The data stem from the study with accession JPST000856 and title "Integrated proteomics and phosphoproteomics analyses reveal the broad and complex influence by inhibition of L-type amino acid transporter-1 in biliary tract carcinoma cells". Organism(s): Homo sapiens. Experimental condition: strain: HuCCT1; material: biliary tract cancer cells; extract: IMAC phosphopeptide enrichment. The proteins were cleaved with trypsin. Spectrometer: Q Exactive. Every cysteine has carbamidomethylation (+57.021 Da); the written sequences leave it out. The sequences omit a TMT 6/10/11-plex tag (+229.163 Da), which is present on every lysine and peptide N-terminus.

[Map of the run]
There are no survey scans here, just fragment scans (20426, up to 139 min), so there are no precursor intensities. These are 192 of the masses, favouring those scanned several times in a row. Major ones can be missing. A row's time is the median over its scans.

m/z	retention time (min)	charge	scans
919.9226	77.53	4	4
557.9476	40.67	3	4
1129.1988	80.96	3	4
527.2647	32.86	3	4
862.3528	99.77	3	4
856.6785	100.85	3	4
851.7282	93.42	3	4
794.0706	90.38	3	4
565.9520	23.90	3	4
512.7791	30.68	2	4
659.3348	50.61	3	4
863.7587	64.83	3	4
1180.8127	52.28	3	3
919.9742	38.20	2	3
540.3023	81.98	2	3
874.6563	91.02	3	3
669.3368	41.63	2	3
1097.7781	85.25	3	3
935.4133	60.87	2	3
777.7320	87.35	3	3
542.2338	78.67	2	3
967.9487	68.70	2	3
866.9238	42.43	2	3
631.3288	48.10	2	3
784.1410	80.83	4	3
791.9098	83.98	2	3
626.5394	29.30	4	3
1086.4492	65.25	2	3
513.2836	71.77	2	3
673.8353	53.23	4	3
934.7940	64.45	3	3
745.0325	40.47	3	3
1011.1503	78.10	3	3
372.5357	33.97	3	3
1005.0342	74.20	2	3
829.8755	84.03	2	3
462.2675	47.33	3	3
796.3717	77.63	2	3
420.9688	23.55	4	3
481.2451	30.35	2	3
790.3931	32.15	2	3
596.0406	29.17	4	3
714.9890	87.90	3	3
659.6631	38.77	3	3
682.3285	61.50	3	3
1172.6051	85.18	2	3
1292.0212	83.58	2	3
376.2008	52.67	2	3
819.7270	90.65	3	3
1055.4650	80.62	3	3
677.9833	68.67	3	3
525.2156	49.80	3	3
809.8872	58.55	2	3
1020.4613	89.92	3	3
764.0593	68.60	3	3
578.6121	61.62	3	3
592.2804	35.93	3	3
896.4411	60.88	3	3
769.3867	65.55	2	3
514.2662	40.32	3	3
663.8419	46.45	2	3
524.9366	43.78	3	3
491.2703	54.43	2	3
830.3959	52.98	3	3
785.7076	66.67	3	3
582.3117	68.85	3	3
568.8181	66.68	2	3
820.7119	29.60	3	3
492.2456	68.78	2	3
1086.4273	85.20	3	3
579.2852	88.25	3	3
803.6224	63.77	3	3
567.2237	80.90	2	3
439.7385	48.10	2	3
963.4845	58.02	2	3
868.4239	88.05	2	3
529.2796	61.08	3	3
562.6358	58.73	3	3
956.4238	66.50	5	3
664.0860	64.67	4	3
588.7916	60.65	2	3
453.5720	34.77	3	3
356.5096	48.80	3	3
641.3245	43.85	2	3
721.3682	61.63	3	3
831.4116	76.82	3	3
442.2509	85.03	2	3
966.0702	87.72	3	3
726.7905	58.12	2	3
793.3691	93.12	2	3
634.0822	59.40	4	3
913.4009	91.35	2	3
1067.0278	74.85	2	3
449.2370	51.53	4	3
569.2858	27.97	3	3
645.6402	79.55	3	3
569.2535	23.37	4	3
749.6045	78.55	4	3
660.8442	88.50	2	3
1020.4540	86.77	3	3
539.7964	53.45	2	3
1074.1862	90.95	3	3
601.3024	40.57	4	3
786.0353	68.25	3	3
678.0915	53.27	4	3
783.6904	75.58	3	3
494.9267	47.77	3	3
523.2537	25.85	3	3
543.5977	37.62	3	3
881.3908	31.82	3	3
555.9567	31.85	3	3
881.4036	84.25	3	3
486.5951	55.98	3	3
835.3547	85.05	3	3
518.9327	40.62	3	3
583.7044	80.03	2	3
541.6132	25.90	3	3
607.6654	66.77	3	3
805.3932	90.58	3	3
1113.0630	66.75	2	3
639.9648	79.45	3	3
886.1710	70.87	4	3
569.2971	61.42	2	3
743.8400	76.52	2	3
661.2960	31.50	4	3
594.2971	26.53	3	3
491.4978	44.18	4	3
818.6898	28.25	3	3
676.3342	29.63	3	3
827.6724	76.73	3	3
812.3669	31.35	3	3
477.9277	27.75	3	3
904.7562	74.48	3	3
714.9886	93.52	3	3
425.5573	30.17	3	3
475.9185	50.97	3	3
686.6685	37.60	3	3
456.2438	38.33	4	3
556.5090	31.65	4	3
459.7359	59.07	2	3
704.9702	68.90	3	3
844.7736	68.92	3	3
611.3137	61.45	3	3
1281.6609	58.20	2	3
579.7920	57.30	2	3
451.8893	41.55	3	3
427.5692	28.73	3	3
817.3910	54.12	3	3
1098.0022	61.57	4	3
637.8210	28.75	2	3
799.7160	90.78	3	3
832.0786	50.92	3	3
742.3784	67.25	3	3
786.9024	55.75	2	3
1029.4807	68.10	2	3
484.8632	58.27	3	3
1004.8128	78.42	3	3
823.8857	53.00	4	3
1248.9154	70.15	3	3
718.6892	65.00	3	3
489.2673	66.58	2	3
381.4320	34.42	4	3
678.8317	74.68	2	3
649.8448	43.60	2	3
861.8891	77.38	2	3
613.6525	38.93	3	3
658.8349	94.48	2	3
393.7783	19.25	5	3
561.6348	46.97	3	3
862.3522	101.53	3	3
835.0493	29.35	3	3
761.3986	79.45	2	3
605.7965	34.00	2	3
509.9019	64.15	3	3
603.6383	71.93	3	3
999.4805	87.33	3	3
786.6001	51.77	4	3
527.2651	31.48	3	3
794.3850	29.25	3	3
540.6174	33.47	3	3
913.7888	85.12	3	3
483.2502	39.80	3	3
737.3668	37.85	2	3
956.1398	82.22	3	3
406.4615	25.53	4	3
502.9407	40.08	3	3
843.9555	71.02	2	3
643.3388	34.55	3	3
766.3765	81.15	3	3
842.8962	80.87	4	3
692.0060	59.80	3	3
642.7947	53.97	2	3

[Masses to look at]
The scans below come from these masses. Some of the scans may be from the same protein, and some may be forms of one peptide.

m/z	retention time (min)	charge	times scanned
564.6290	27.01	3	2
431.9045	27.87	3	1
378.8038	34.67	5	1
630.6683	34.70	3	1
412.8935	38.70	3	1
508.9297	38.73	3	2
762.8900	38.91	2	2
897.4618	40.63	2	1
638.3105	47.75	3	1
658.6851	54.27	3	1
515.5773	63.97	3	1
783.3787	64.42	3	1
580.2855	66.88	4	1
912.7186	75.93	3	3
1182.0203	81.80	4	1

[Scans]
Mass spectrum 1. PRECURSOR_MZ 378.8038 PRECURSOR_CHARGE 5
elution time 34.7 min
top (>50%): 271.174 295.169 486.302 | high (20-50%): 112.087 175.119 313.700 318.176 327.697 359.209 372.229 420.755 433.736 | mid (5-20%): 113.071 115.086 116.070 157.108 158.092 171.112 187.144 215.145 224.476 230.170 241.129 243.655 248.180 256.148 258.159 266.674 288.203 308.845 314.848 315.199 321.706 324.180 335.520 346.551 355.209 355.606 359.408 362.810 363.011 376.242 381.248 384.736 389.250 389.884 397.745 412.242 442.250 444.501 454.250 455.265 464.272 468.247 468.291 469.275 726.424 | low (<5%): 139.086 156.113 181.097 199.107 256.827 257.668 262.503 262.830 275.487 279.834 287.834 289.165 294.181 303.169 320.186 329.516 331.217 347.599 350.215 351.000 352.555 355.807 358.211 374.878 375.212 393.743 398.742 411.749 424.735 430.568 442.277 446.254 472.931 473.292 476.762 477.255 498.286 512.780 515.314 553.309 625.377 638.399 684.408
Candidate sequences:
* ERRPDS(ph)PTRPTLR, 99%
Protein: [F-actin]-monooxygenase MICAL3 (MICAL3, Q7RTP6)
Assigned peaks: y1 at 175.119 | y2 at 288.203 | y3 at 389.250 | y4 at 486.302 | y4²⁺ at 243.655 | y5²⁺ at 321.706 | y6²⁺ at 372.229 | y7²⁺ at 420.755 | b1 at 359.209 | b2 at 515.314 | b2²⁺ at 258.159 | b3³⁺ at 224.476 | b4²⁺ at 384.736 | b4³⁺ at 256.827 | b5²⁺ at 442.250 | b5³⁺ at 295.169 | y1-H2O at 157.108 | y1-NH3 at 158.092 | y2-NH3 at 271.174 | y4-H2O at 468.291 | y4-NH3 at 469.275 | y5-NH3 at 625.377 | y6-NH3 at 726.424 | y7-H2O²⁺ at 411.749 | y7-NH3²⁺ at 412.242 | y8-H3PO4²⁺ at 455.265 | y9-H3PO4²⁺ at 512.780 | b2-NH3 at 498.286 | b3-NH3²⁺ at 327.697 | b5-NH3²⁺ at 433.736 | b6-H3PO4²⁺ at 476.762 | a1 at 331.217 | PT-CO internal at 171.112 | PT-H2O internal at 181.097 | PT internal at 199.107 | PTR internal at 355.209 | PTRPT internal at 553.309 | imm R-NH3 at 112.087 | tag ion at 230.170

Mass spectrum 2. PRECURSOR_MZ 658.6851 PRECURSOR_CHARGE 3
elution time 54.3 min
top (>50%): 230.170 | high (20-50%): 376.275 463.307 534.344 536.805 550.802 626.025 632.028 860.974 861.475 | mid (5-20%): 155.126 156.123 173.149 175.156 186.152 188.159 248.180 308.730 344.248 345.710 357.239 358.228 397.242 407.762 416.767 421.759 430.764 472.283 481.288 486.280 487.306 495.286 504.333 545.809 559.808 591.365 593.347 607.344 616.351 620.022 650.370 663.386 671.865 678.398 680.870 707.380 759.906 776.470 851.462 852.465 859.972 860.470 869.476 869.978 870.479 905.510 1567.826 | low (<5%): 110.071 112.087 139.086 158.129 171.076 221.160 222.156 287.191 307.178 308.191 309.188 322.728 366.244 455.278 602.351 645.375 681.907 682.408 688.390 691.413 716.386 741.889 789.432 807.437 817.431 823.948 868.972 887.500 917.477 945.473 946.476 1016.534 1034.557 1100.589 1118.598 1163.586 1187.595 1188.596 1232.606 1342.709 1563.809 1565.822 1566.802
Candidate sequences:
* GKS(ph)EEELEASK, 99%
Protein: [F-actin]-monooxygenase MICAL3 (MICAL3, Q7RTP6)
Assigned peaks: y1 at 376.275 | y2 at 463.307 | y3 at 534.344 | y4 at 663.386 | y5 at 776.470 | y6 at 905.510 | y7 at 1034.557 | b1 at 287.191 | b2²⁺ at 322.728 | y4-H2O at 645.375 | y6-H2O at 887.500 | b3-H3PO4²⁺ at 357.239 | b4-H3PO4²⁺ at 421.759 | b5-H3PO4²⁺ at 486.280 | b6-H3PO4 at 1100.589 | b6-H3PO4²⁺ at 550.802 | b7-H3PO4²⁺ at 607.344 | b8-H3PO4²⁺ at 671.865 | b9-H3PO4²⁺ at 707.380 | prec-H3PO4³⁺ at 626.025 | tag ion at 230.170

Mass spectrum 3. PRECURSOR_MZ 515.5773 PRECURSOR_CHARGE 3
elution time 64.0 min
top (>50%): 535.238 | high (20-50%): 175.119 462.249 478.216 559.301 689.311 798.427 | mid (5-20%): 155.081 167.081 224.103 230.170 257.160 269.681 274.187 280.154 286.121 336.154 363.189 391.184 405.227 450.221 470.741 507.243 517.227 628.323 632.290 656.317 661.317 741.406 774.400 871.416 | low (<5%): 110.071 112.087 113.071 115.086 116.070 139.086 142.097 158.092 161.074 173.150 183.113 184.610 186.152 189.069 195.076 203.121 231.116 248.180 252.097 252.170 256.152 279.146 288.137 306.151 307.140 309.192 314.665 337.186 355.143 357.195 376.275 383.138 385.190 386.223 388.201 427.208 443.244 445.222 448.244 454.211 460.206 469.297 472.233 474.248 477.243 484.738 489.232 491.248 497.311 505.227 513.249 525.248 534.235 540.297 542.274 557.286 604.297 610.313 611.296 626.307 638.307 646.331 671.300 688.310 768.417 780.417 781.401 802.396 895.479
Candidate sequences:
* NLT(ph)GDVCAVMR, 65%
* NLT(ph)GDVCAMVR, 5%
* anything else, 30%
The peaks leave doubt about the order of one residue pair.
Protein: SWI/SNF complex subunit SMARCC1 (SMARCC1, Q92922), if the peptide is right
Assigned peaks (top candidate): y1 at 175.119 | y3 at 405.227 | y3²⁺ at 203.121 | y8²⁺ at 454.211 | b3 at 638.307 | y1-NH3 at 158.092 | y3-NH3 at 388.201 | a3 at 610.313 | imm R-NH3 at 112.087 | tag ion at 230.170

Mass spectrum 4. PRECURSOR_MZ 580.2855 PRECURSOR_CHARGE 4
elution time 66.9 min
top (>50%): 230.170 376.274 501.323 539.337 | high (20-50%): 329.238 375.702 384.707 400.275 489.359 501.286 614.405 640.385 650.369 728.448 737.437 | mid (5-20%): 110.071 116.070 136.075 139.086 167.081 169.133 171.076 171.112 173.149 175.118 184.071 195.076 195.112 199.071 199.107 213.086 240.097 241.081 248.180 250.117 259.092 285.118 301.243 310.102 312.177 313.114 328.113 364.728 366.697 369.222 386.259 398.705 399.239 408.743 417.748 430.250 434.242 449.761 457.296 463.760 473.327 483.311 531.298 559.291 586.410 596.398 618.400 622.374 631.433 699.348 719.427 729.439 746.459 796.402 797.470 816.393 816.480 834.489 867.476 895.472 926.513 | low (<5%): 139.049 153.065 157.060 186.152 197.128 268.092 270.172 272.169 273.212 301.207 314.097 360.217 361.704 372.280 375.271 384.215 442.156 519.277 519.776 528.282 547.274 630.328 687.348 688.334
Candidate sequences:
* VATLNS(ph)EEESDPPTYK, 98%
Protein: Vigilin (HDLBP, Q00341)
Assigned peaks: y1 at 376.274 | y2 at 539.337 | y2²⁺ at 270.172 | y3 at 640.385 | y4 at 737.437 | y4²⁺ at 369.222 | y5 at 834.489 | y5²⁺ at 417.748 | b1 at 329.238 | b2 at 400.275 | b3 at 501.323 | b4 at 614.405 | b5 at 728.448 | y3-H2O at 622.374 | y4-H2O at 719.427 | y4-H2O²⁺ at 360.217 | y5-H2O at 816.480 | y5-H2O²⁺ at 408.743 | b3-H2O at 483.311 | b4-H2O at 596.398 | b6-H3PO4 at 797.470 | b7-H3PO4 at 926.513 | a1 at 301.243 | a2 at 372.280 | a3 at 473.327 | a4 at 586.410 | PT-CO internal at 171.112 | PP internal at 195.112 | PT internal at 199.107 | DP internal at 213.086 | EE-H2O internal at 241.081 | EE internal at 259.092 | imm Y at 136.075 | tag ion at 230.170

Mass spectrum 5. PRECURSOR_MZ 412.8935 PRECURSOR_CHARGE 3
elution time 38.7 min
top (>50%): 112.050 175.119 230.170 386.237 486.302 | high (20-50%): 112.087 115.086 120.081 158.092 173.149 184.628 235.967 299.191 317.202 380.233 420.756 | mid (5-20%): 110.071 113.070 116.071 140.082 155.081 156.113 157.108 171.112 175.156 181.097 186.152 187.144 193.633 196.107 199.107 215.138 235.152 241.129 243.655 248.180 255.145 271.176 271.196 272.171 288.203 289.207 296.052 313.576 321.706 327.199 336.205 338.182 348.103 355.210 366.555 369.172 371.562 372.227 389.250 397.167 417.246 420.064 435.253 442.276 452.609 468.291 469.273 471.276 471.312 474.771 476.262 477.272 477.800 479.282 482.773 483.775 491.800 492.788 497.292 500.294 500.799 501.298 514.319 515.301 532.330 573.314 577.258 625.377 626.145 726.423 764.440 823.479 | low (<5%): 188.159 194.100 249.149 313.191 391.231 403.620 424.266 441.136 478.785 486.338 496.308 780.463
Compared with scan 1, the neutral mass is about 653.32 Da lighter. The peaks in common include that scan's y1, y2, y3, y4, y4²⁺, y5²⁺, y6²⁺ and y7²⁺.
Candidate sequences:
* S(ph)PTRPTLR, 99%
Protein: [F-actin]-monooxygenase MICAL3 (MICAL3, Q7RTP6)
Assigned peaks: y1 at 175.119 | y2 at 288.203 | y3 at 389.250 | y4 at 486.302 | y4²⁺ at 243.655 | y5²⁺ at 321.706 | y6²⁺ at 372.227 | y7²⁺ at 420.756 | b1 at 397.167 | y1-H2O at 157.108 | y1-NH3 at 158.092 | y2-NH3 at 271.176 | y4-H2O at 468.291 | y4-NH3 at 469.273 | y5-NH3 at 625.377 | y5-NH3²⁺ at 313.191 | y6-NH3 at 726.423 | y7-NH3 at 823.479 | b3-H3PO4 at 497.292 | b3-H2O at 577.258 | b4-H3PO4²⁺ at 327.199 | a1 at 369.172 | prec-H3PO4³⁺ at 380.233 | PTR internal at 355.210 | imm R-NH3 at 112.087 | tag ion at 230.170

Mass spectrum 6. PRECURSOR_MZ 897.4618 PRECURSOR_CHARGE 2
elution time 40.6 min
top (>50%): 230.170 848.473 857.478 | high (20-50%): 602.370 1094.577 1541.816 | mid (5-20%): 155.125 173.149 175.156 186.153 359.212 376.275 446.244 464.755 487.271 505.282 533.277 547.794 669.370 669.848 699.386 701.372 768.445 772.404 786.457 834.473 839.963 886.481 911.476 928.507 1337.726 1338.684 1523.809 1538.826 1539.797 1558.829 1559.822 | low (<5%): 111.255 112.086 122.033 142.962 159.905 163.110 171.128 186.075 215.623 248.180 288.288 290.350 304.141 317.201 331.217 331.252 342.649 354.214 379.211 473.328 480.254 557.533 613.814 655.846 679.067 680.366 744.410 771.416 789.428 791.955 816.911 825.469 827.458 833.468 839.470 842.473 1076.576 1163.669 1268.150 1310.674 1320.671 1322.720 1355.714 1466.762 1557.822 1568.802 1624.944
Candidate sequences:
* ESSPAARPS(ph)PEK, 99%
Protein: Centrosomal protein of 170 kDa protein B (CEP170B, Q9Y4F5)
Assigned peaks: y1 at 376.275 | y3 at 602.370 | b1 at 359.212 | b2 at 446.244 | b3 at 533.277 | b5 at 701.372 | b6 at 772.404 | b7 at 928.507 | b7²⁺ at 464.755 | y5-H3PO4 at 768.445 | y9-H3PO4 at 1163.669 | y11-H3PO4 at 1337.726 | y11-H3PO4²⁺ at 669.370 | b7-NH3 at 911.476 | b9-H3PO4 at 1094.577 | b9-H3PO4²⁺ at 547.794 | b11-H3PO4 at 1320.671 | a1 at 331.217 | a3 at 505.282 | a6 at 744.410 | prec-H3PO4²⁺ at 848.473 | imm R-NH3 at 112.086 | tag ion at 230.170

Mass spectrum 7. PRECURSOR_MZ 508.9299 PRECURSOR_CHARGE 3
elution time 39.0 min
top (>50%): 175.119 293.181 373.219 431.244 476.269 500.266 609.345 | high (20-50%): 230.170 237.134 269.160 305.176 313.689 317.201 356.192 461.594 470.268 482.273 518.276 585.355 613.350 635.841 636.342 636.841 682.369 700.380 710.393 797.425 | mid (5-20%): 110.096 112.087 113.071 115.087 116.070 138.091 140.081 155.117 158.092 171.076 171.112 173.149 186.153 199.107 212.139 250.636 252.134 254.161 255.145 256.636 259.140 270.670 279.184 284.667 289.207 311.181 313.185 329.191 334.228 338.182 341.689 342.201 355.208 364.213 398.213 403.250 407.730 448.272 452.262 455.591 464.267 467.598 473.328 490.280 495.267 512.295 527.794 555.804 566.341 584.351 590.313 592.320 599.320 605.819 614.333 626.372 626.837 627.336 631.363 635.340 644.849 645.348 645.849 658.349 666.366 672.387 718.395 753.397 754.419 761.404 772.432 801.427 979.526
Candidate sequences:
* SNS(ph)LSTPRPTR, 90%
Protein: Centrosomal protein of 170 kDa protein B (CEP170B, Q9Y4F5)
Assigned peaks: y1 at 175.119 | y3 at 373.219 | y5 at 626.372 | y5²⁺ at 313.689 | y6²⁺ at 364.213 | y7²⁺ at 407.730 | y8²⁺ at 464.267 | b1 at 317.201 | b2 at 431.244 | y1-NH3 at 158.092 | y2-NH3 at 259.140 | y3-H2O at 355.208 | y3-NH3 at 356.192 | y4-NH3 at 512.295 | y5-NH3 at 609.345 | y5-NH3²⁺ at 305.176 | y6-NH3 at 710.393 | y7-NH3 at 797.425 | y10-H3PO4²⁺ at 555.804 | b3-H3PO4 at 500.266 | b4-H3PO4 at 613.350 | b5-H3PO4 at 700.380 | b6-H3PO4 at 801.427 | b8-H3PO4²⁺ at 527.794 | a1 at 289.207 | a2 at 403.250 | prec-H3PO4³⁺ at 476.269 | TP-CO internal at 171.112 | TP internal at 199.107 | PR internal at 254.161 | TPRP internal at 452.262 | imm R-NH3 at 112.087 | tag ion at 230.170

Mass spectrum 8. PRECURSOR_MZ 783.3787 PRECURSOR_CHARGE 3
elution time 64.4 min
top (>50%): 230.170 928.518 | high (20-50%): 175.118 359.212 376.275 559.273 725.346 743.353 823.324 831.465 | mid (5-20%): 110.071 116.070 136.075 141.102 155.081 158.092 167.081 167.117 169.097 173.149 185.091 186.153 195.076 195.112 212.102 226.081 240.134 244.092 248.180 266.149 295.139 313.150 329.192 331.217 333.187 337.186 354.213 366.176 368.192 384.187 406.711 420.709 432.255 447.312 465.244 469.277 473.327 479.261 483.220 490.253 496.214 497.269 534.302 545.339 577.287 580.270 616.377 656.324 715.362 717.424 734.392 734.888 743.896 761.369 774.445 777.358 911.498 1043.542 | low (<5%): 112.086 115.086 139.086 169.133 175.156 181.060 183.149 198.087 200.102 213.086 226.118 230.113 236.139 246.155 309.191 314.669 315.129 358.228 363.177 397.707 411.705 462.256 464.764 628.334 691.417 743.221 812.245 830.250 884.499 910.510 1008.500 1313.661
Candidate sequences:
* EMSPS(ph)PPAAQDPGGTALVSAR, 80%
* EMS(ph)PSPPAAQDPGGTALVSAR, 20%
The peaks do not settle the modification site.
Protein: Centrosomal protein of 170 kDa protein B (CEP170B, Q9Y4F5)
Assigned peaks (top candidate): y1 at 175.118 | y2 at 246.155 | y3 at 333.187 | y4 at 432.255 | y5 at 545.339 | y6 at 616.377 | y7 at 717.424 | y8 at 774.445 | y9 at 831.465 | y10 at 928.518 | y10²⁺ at 464.764 | y11 at 1043.542 | b1 at 359.212 | b2 at 490.253 | b3 at 577.287 | y1-NH3 at 158.092 | y10-H2O at 910.510 | y10-NH3 at 911.498 | b3-H2O at 559.273 | b4-H2O at 656.324 | b5-H3PO4 at 743.353 | b5-H2O at 823.324 | b8-H3PO4 at 1008.500 | a1 at 331.217 | a2 at 462.256 | PGG internal at 212.102 | GTA internal at 230.113 | PAA internal at 240.134 | PPA internal at 266.149 | PGGT internal at 313.150 | AQD internal at 315.129 | PPAA internal at 337.186 | PAAQ internal at 368.192 | PGGTA internal at 384.187 | PPAAQ internal at 465.244 | PAAQD internal at 483.220 | PGGTAL internal at 497.269 | PPAAQD internal at 580.270 | imm R-NH3 at 112.086 | tag ion at 230.170

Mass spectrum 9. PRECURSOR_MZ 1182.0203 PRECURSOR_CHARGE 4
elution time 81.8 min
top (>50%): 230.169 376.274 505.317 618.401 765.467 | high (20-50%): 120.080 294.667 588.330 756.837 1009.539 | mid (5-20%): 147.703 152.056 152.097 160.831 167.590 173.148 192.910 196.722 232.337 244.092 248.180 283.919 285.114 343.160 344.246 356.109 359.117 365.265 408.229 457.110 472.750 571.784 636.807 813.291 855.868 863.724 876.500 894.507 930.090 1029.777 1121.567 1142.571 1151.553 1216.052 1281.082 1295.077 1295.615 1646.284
Candidate sequences:
* RSDVQEES(ph)EGSDTDDNKDS(ph)AAFEDNEVQDEFLEK, 35%
* RSDVQEES(ph)EGS(ph)DTDDNKDSAAFEDNEVQDEFLEK, 30%
* RSDVQEES(ph)EGSDT(ph)DDNKDSAAFEDNEVQDEFLEK, 20%
* anything else, 15%
The peaks do not settle the modification site.
Protein: Tyrosine-protein kinase BAZ1B (BAZ1B, Q9UIG0)
Assigned peaks (top candidate): y1 at 376.274 | y2 at 505.317 | y3 at 618.401 | y4 at 765.467 | y5 at 894.507 | y6 at 1009.539 | b3 at 588.330 | b3²⁺ at 294.667 | b5²⁺ at 408.229 | b6²⁺ at 472.750 | b17²⁺ at 1216.052 | y5-H2O at 876.500 | b8-H3PO4 at 1142.571 | b8-H3PO4²⁺ at 571.784 | NE internal at 244.092 | DVQ internal at 343.160 | EDN internal at 359.117 | imm F at 120.080 | tag ion at 230.169

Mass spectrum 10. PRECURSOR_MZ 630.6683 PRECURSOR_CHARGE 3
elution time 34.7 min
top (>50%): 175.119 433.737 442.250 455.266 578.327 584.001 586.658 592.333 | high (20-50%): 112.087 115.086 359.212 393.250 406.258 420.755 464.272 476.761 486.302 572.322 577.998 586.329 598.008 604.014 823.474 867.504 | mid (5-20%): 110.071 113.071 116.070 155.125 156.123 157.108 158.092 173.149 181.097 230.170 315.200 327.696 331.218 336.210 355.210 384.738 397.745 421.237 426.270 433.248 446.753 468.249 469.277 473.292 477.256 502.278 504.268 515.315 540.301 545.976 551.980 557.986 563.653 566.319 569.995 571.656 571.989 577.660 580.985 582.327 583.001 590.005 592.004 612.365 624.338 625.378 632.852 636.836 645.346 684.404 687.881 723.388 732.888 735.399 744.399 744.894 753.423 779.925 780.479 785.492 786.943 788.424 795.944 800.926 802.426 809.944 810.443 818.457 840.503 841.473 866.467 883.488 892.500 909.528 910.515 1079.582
The same neutral mass as scan 1, in a different charge state and at about the same time. The peaks in common include that scan's b1, b2, b4²⁺, b5²⁺, y1, y4 and y7²⁺.
Candidate sequences:
* ERRPDS(ph)PTRPTLR, 99%
Protein: [F-actin]-monooxygenase MICAL3 (MICAL3, Q7RTP6)
Assigned peaks: y1 at 175.119 | y4 at 486.302 | y7 at 840.503 | y7²⁺ at 420.755 | b1 at 359.212 | b2 at 515.315 | b3²⁺ at 336.210 | b4²⁺ at 384.738 | b5 at 883.488 | b5²⁺ at 442.250 | y1-H2O at 157.108 | y1-NH3 at 158.092 | y4-NH3 at 469.277 | y5-NH3 at 625.378 | y7-NH3 at 823.474 | y8-H3PO4 at 909.528 | y8-H3PO4²⁺ at 455.266 | b3-NH3²⁺ at 327.696 | b5-NH3 at 866.467 | b5-H2O²⁺ at 433.248 | b5-NH3²⁺ at 433.737 | b6-H3PO4²⁺ at 476.761 | a1 at 331.218 | prec-H3PO4³⁺ at 598.008 | PTR internal at 355.210 | imm R-NH3 at 112.087 | tag ion at 230.170

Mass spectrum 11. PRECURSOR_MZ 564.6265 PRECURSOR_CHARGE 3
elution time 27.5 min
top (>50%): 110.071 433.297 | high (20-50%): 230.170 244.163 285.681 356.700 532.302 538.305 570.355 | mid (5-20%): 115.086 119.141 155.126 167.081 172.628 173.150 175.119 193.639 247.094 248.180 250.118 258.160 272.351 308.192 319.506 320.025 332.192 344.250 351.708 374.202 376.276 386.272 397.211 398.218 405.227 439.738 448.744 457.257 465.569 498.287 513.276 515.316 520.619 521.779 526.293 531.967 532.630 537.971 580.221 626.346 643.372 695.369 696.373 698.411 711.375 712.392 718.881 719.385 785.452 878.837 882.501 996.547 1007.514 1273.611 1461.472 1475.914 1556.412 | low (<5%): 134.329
Candidate sequences:
* REQS(ph)PSQHGK, 99%
Protein: Calmodulin-regulated spectrin-associated protein 1 (CAMSAP1, Q5T5Y3)
Assigned peaks: y1 at 376.276 | y2 at 433.297 | y3 at 570.355 | y3²⁺ at 285.681 | y4 at 698.411 | y5 at 785.452 | y6 at 882.501 | b1 at 386.272 | b1²⁺ at 193.639 | b2 at 515.316 | b2²⁺ at 258.160 | b3 at 643.372 | b2-NH3 at 498.287 | b3-NH3 at 626.346 | b4-H3PO4 at 712.392 | b4-H3PO4²⁺ at 356.700 | b5-H3PO4²⁺ at 405.227 | b6-H3PO4²⁺ at 448.744 | prec-H3PO4³⁺ at 531.967 | imm H at 110.071 | tag ion at 230.170 | prec-H3PO4³⁺ iso1 at 532.302

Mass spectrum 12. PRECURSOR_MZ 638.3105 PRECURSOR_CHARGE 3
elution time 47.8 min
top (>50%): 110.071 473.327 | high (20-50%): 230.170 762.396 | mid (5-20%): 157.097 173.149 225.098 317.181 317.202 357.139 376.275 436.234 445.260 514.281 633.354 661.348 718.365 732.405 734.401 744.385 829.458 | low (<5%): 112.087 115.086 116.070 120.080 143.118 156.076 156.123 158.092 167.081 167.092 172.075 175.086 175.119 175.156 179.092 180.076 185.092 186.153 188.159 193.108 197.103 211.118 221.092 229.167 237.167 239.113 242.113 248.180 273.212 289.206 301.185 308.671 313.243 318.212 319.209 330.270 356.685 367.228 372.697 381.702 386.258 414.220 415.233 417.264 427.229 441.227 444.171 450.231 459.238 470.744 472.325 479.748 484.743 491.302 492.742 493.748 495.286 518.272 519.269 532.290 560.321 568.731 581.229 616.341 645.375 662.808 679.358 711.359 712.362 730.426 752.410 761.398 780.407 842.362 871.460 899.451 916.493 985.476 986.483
Candidate sequences:
* SQSFTHS(ph)PSGDPK, 55%
* SQSFT(ph)HSPSGDPK, 35%
* SQS(ph)FTHSPSGDPK, 10%
The peaks do not settle the modification site.
Protein: Centrosomal protein of 170 kDa protein B (CEP170B, Q9Y4F5)
Assigned peaks (top candidate): y1 at 376.275 | y2 at 473.327 | y2²⁺ at 237.167 | y4 at 645.375 | y5 at 732.405 | y6 at 829.458 | y6²⁺ at 415.233 | b1 at 317.202 | b2 at 445.260 | b3 at 532.290 | b4 at 679.358 | b5 at 780.407 | b6²⁺ at 459.238 | y8-H3PO4²⁺ at 518.272 | b3-H2O at 514.281 | b4-H2O at 661.348 | b5-H2O at 762.396 | b6-H2O at 899.451 | b6-H2O²⁺ at 450.231 | b7-H3PO4 at 986.483 | b7-H3PO4²⁺ at 493.748 | a1 at 289.206 | a2 at 417.264 | a5 at 752.410 | PS-CO internal at 157.097 | PS-H2O internal at 167.081 | PS internal at 185.092 | TH-CO internal at 211.118 | TH internal at 239.113 | PSG internal at 242.113 | PSGD internal at 357.139 | imm H at 110.071 | imm F at 120.080 | tag ion at 230.170

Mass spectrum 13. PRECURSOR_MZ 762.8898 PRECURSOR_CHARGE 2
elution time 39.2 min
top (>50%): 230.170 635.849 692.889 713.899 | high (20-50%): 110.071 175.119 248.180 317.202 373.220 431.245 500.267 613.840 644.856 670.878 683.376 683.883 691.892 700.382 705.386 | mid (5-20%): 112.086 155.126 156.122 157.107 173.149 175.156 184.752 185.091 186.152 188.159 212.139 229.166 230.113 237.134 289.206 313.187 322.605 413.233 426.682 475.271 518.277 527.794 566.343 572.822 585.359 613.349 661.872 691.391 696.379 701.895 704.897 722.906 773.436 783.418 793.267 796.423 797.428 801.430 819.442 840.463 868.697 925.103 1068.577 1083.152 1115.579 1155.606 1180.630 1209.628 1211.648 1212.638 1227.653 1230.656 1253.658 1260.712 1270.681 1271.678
Candidate sequences:
* SNSLST(ph)PRPTR, 40%
* SNSLS(ph)TPRPTR, 35%
* SNS(ph)LSTPRPTR, 15%
* SNSLSTPRPT(ph)R, 5%
The peaks do not settle the modification site.
Protein: Centrosomal protein of 170 kDa protein B (CEP170B, Q9Y4F5)
Assigned peaks (top candidate): y1 at 175.119 | y3 at 373.220 | b1 at 317.202 | b2 at 431.245 | b3 at 518.277 | y1-H2O at 157.107 | b2-H2O at 413.233 | b3-H2O at 500.267 | b4-H2O at 613.349 | b5-H2O at 700.382 | b6-H3PO4 at 801.430 | b8-H3PO4²⁺ at 527.794 | a1 at 289.206 | prec-H3PO4²⁺ at 713.899 | imm R-NH3 at 112.086 | tag ion at 230.170

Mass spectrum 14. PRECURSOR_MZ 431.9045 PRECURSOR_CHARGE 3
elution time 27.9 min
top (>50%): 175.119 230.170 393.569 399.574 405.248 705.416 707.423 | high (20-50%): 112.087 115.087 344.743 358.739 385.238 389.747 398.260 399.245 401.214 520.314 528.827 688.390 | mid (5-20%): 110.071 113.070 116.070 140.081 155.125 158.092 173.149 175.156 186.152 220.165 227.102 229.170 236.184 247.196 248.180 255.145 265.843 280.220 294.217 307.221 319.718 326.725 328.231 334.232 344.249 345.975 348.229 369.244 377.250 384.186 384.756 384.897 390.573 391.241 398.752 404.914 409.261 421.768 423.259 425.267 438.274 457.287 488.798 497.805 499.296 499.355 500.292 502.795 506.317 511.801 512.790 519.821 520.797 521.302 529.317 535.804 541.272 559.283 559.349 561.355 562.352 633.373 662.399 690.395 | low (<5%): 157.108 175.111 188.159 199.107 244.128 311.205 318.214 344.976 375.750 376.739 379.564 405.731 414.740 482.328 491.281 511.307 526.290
Candidate sequences:
* RLRGT(ph)PER, 98%
Protein: [F-actin]-monooxygenase MICAL3 (MICAL3, Q7RTP6)
Assigned peaks: y1 at 175.119 | y3 at 401.214 | b2 at 499.355 | b3²⁺ at 328.231 | y1-H2O at 157.108 | y1-NH3 at 158.092 | y3-NH3 at 384.186 | y5-H3PO4 at 541.272 | y7-H3PO4²⁺ at 405.731 | b2-NH3 at 482.328 | b3-NH3²⁺ at 319.718 | b4-NH3²⁺ at 348.229 | b5-H3PO4²⁺ at 398.260 | b7-H3PO4²⁺ at 511.307 | prec-H3PO4³⁺ at 399.245 | imm R-NH3 at 112.087 | tag ion at 230.170

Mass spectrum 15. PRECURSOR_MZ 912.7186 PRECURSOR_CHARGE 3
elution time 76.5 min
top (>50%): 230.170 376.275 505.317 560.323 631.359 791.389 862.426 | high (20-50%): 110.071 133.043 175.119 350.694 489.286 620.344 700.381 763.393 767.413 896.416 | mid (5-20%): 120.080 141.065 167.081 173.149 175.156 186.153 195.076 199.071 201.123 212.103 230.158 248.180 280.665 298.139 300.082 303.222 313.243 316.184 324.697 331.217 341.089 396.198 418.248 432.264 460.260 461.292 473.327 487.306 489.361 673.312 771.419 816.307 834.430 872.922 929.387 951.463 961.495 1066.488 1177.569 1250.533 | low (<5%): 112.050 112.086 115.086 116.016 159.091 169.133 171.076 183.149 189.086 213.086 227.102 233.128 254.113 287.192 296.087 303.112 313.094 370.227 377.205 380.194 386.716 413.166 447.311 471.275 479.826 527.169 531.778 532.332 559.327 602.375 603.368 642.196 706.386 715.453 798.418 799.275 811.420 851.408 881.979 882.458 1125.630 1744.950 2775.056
Candidate sequences:
* TSAAACAVTDLS(ph)DDS(ph)DFDEK, 98%
Protein: Something about silencing protein 10 (UTP3, Q9NQZ2)
Assigned peaks: y1 at 376.275 | y2 at 505.317 | y3 at 620.344 | y4 at 767.413 | b1 at 331.217 | b2 at 418.248 | b3 at 489.286 | b4 at 560.323 | b5 at 631.359 | b6 at 791.389 | b7 at 862.426 | b8 at 961.495 | b10 at 1177.569 | y2-H2O at 487.306 | y6-H3PO4 at 951.463 | y7-H3PO4 at 1066.488 | b3-H2O at 471.275 | a1 at 303.222 | a3 at 461.292 | a4 at 532.332 | a5 at 603.368 | a6 at 763.393 | a7 at 834.430 | VT internal at 201.123 | AAC internal at 303.112 | imm F at 120.080 | imm C(cam) at 133.043 | tag ion at 230.170

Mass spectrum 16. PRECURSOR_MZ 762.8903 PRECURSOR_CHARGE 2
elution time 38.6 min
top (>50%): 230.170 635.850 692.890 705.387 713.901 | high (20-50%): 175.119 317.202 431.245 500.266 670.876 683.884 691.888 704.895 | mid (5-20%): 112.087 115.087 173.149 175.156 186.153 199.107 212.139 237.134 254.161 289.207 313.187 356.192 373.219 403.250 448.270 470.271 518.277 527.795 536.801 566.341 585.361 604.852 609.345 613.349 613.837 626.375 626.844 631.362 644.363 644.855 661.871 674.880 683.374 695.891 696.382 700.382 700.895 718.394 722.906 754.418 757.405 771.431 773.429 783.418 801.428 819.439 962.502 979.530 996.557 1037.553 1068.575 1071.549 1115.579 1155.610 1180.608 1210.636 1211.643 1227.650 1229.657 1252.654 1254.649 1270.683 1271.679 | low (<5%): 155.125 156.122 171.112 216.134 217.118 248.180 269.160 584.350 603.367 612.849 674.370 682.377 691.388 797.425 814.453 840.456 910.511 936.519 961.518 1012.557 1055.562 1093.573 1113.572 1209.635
The same neutral mass as scan 7, in a different charge state and at about the same time. A modification may sit on another residue here, which would move the fragments between the two sites. Shared peaks include that scan's b1, b2, y1, y3 and y5.
Candidate sequences:
* SNSLST(ph)PRPTR, 90%
* SNS(ph)LSTPRPTR, 5%
The peaks do not settle the modification site.
Protein: Centrosomal protein of 170 kDa protein B (CEP170B, Q9Y4F5)
Assigned peaks (top candidate): y1 at 175.119 | y3 at 373.219 | y5 at 626.375 | b1 at 317.202 | b2 at 431.245 | b3 at 518.277 | b4 at 631.362 | b5 at 718.394 | y3-NH3 at 356.192 | y5-NH3 at 609.345 | y9-H3PO4 at 996.557 | b3-H2O at 500.266 | b4-H2O at 613.349 | b5-H2O at 700.382 | b6-H3PO4 at 801.428 | b8-H3PO4²⁺ at 527.795 | b10-H3PO4²⁺ at 626.844 | a1 at 289.207 | a2 at 403.250 | a4 at 603.367 | prec-H3PO4²⁺ at 713.901 | imm R-NH3 at 112.087 | tag ion at 230.170

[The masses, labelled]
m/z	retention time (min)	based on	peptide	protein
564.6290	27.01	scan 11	REQS(ph)PSQHGK	CAMSAP1
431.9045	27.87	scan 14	RLRGT(ph)PER	MICAL3
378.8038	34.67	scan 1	ERRPDS(ph)PTRPTLR	MICAL3
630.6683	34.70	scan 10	ERRPDS(ph)PTRPTLR	MICAL3
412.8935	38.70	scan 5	S(ph)PTRPTLR	MICAL3
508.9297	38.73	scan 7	SNS(ph)LSTPRPTR	CEP170B
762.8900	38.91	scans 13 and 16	SNSLST(ph)PRPTR (site uncertain)	CEP170B
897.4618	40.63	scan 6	ESSPAARPS(ph)PEK	CEP170B
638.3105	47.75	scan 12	SQSFTHS(ph)PSGDPK (site uncertain)	CEP170B
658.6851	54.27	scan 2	GKS(ph)EEELEASK	MICAL3
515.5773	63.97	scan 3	NLT(ph)GDVCAVMR (uncertain)	SMARCC1, if the peptide is right
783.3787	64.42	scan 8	EMSPS(ph)PPAAQDPGGTALVSAR (site uncertain)	CEP170B
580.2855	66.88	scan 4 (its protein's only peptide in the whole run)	VATLNS(ph)EEESDPPTYK	HDLBP (rests on one peptide)
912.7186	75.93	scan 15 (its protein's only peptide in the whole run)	TSAAACAVTDLS(ph)DDS(ph)DFDEK	UTP3 (rests on one peptide)
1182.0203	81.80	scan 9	RSDVQEES(ph)EGSDTDDNKDS(ph)AAFEDNEVQDEFLEK (site uncertain)	BAZ1B

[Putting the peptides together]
- Scans 1, 2, 5, 10 and 14: 4 peptides of [F-actin]-monooxygenase MICAL3 (MICAL3, Q7RTP6). These scans cover residues 883-890, 975-985 and 1644-1656 of its 2002 residues.
- Scans 6, 7, 8, 12, 13 and 16: 4 peptides of Centrosomal protein of 170 kDa protein B (CEP170B, Q9Y4F5). These scans cover residues 419-431, 510-521, 984-1004 and 1112-1122 of its 1589 residues.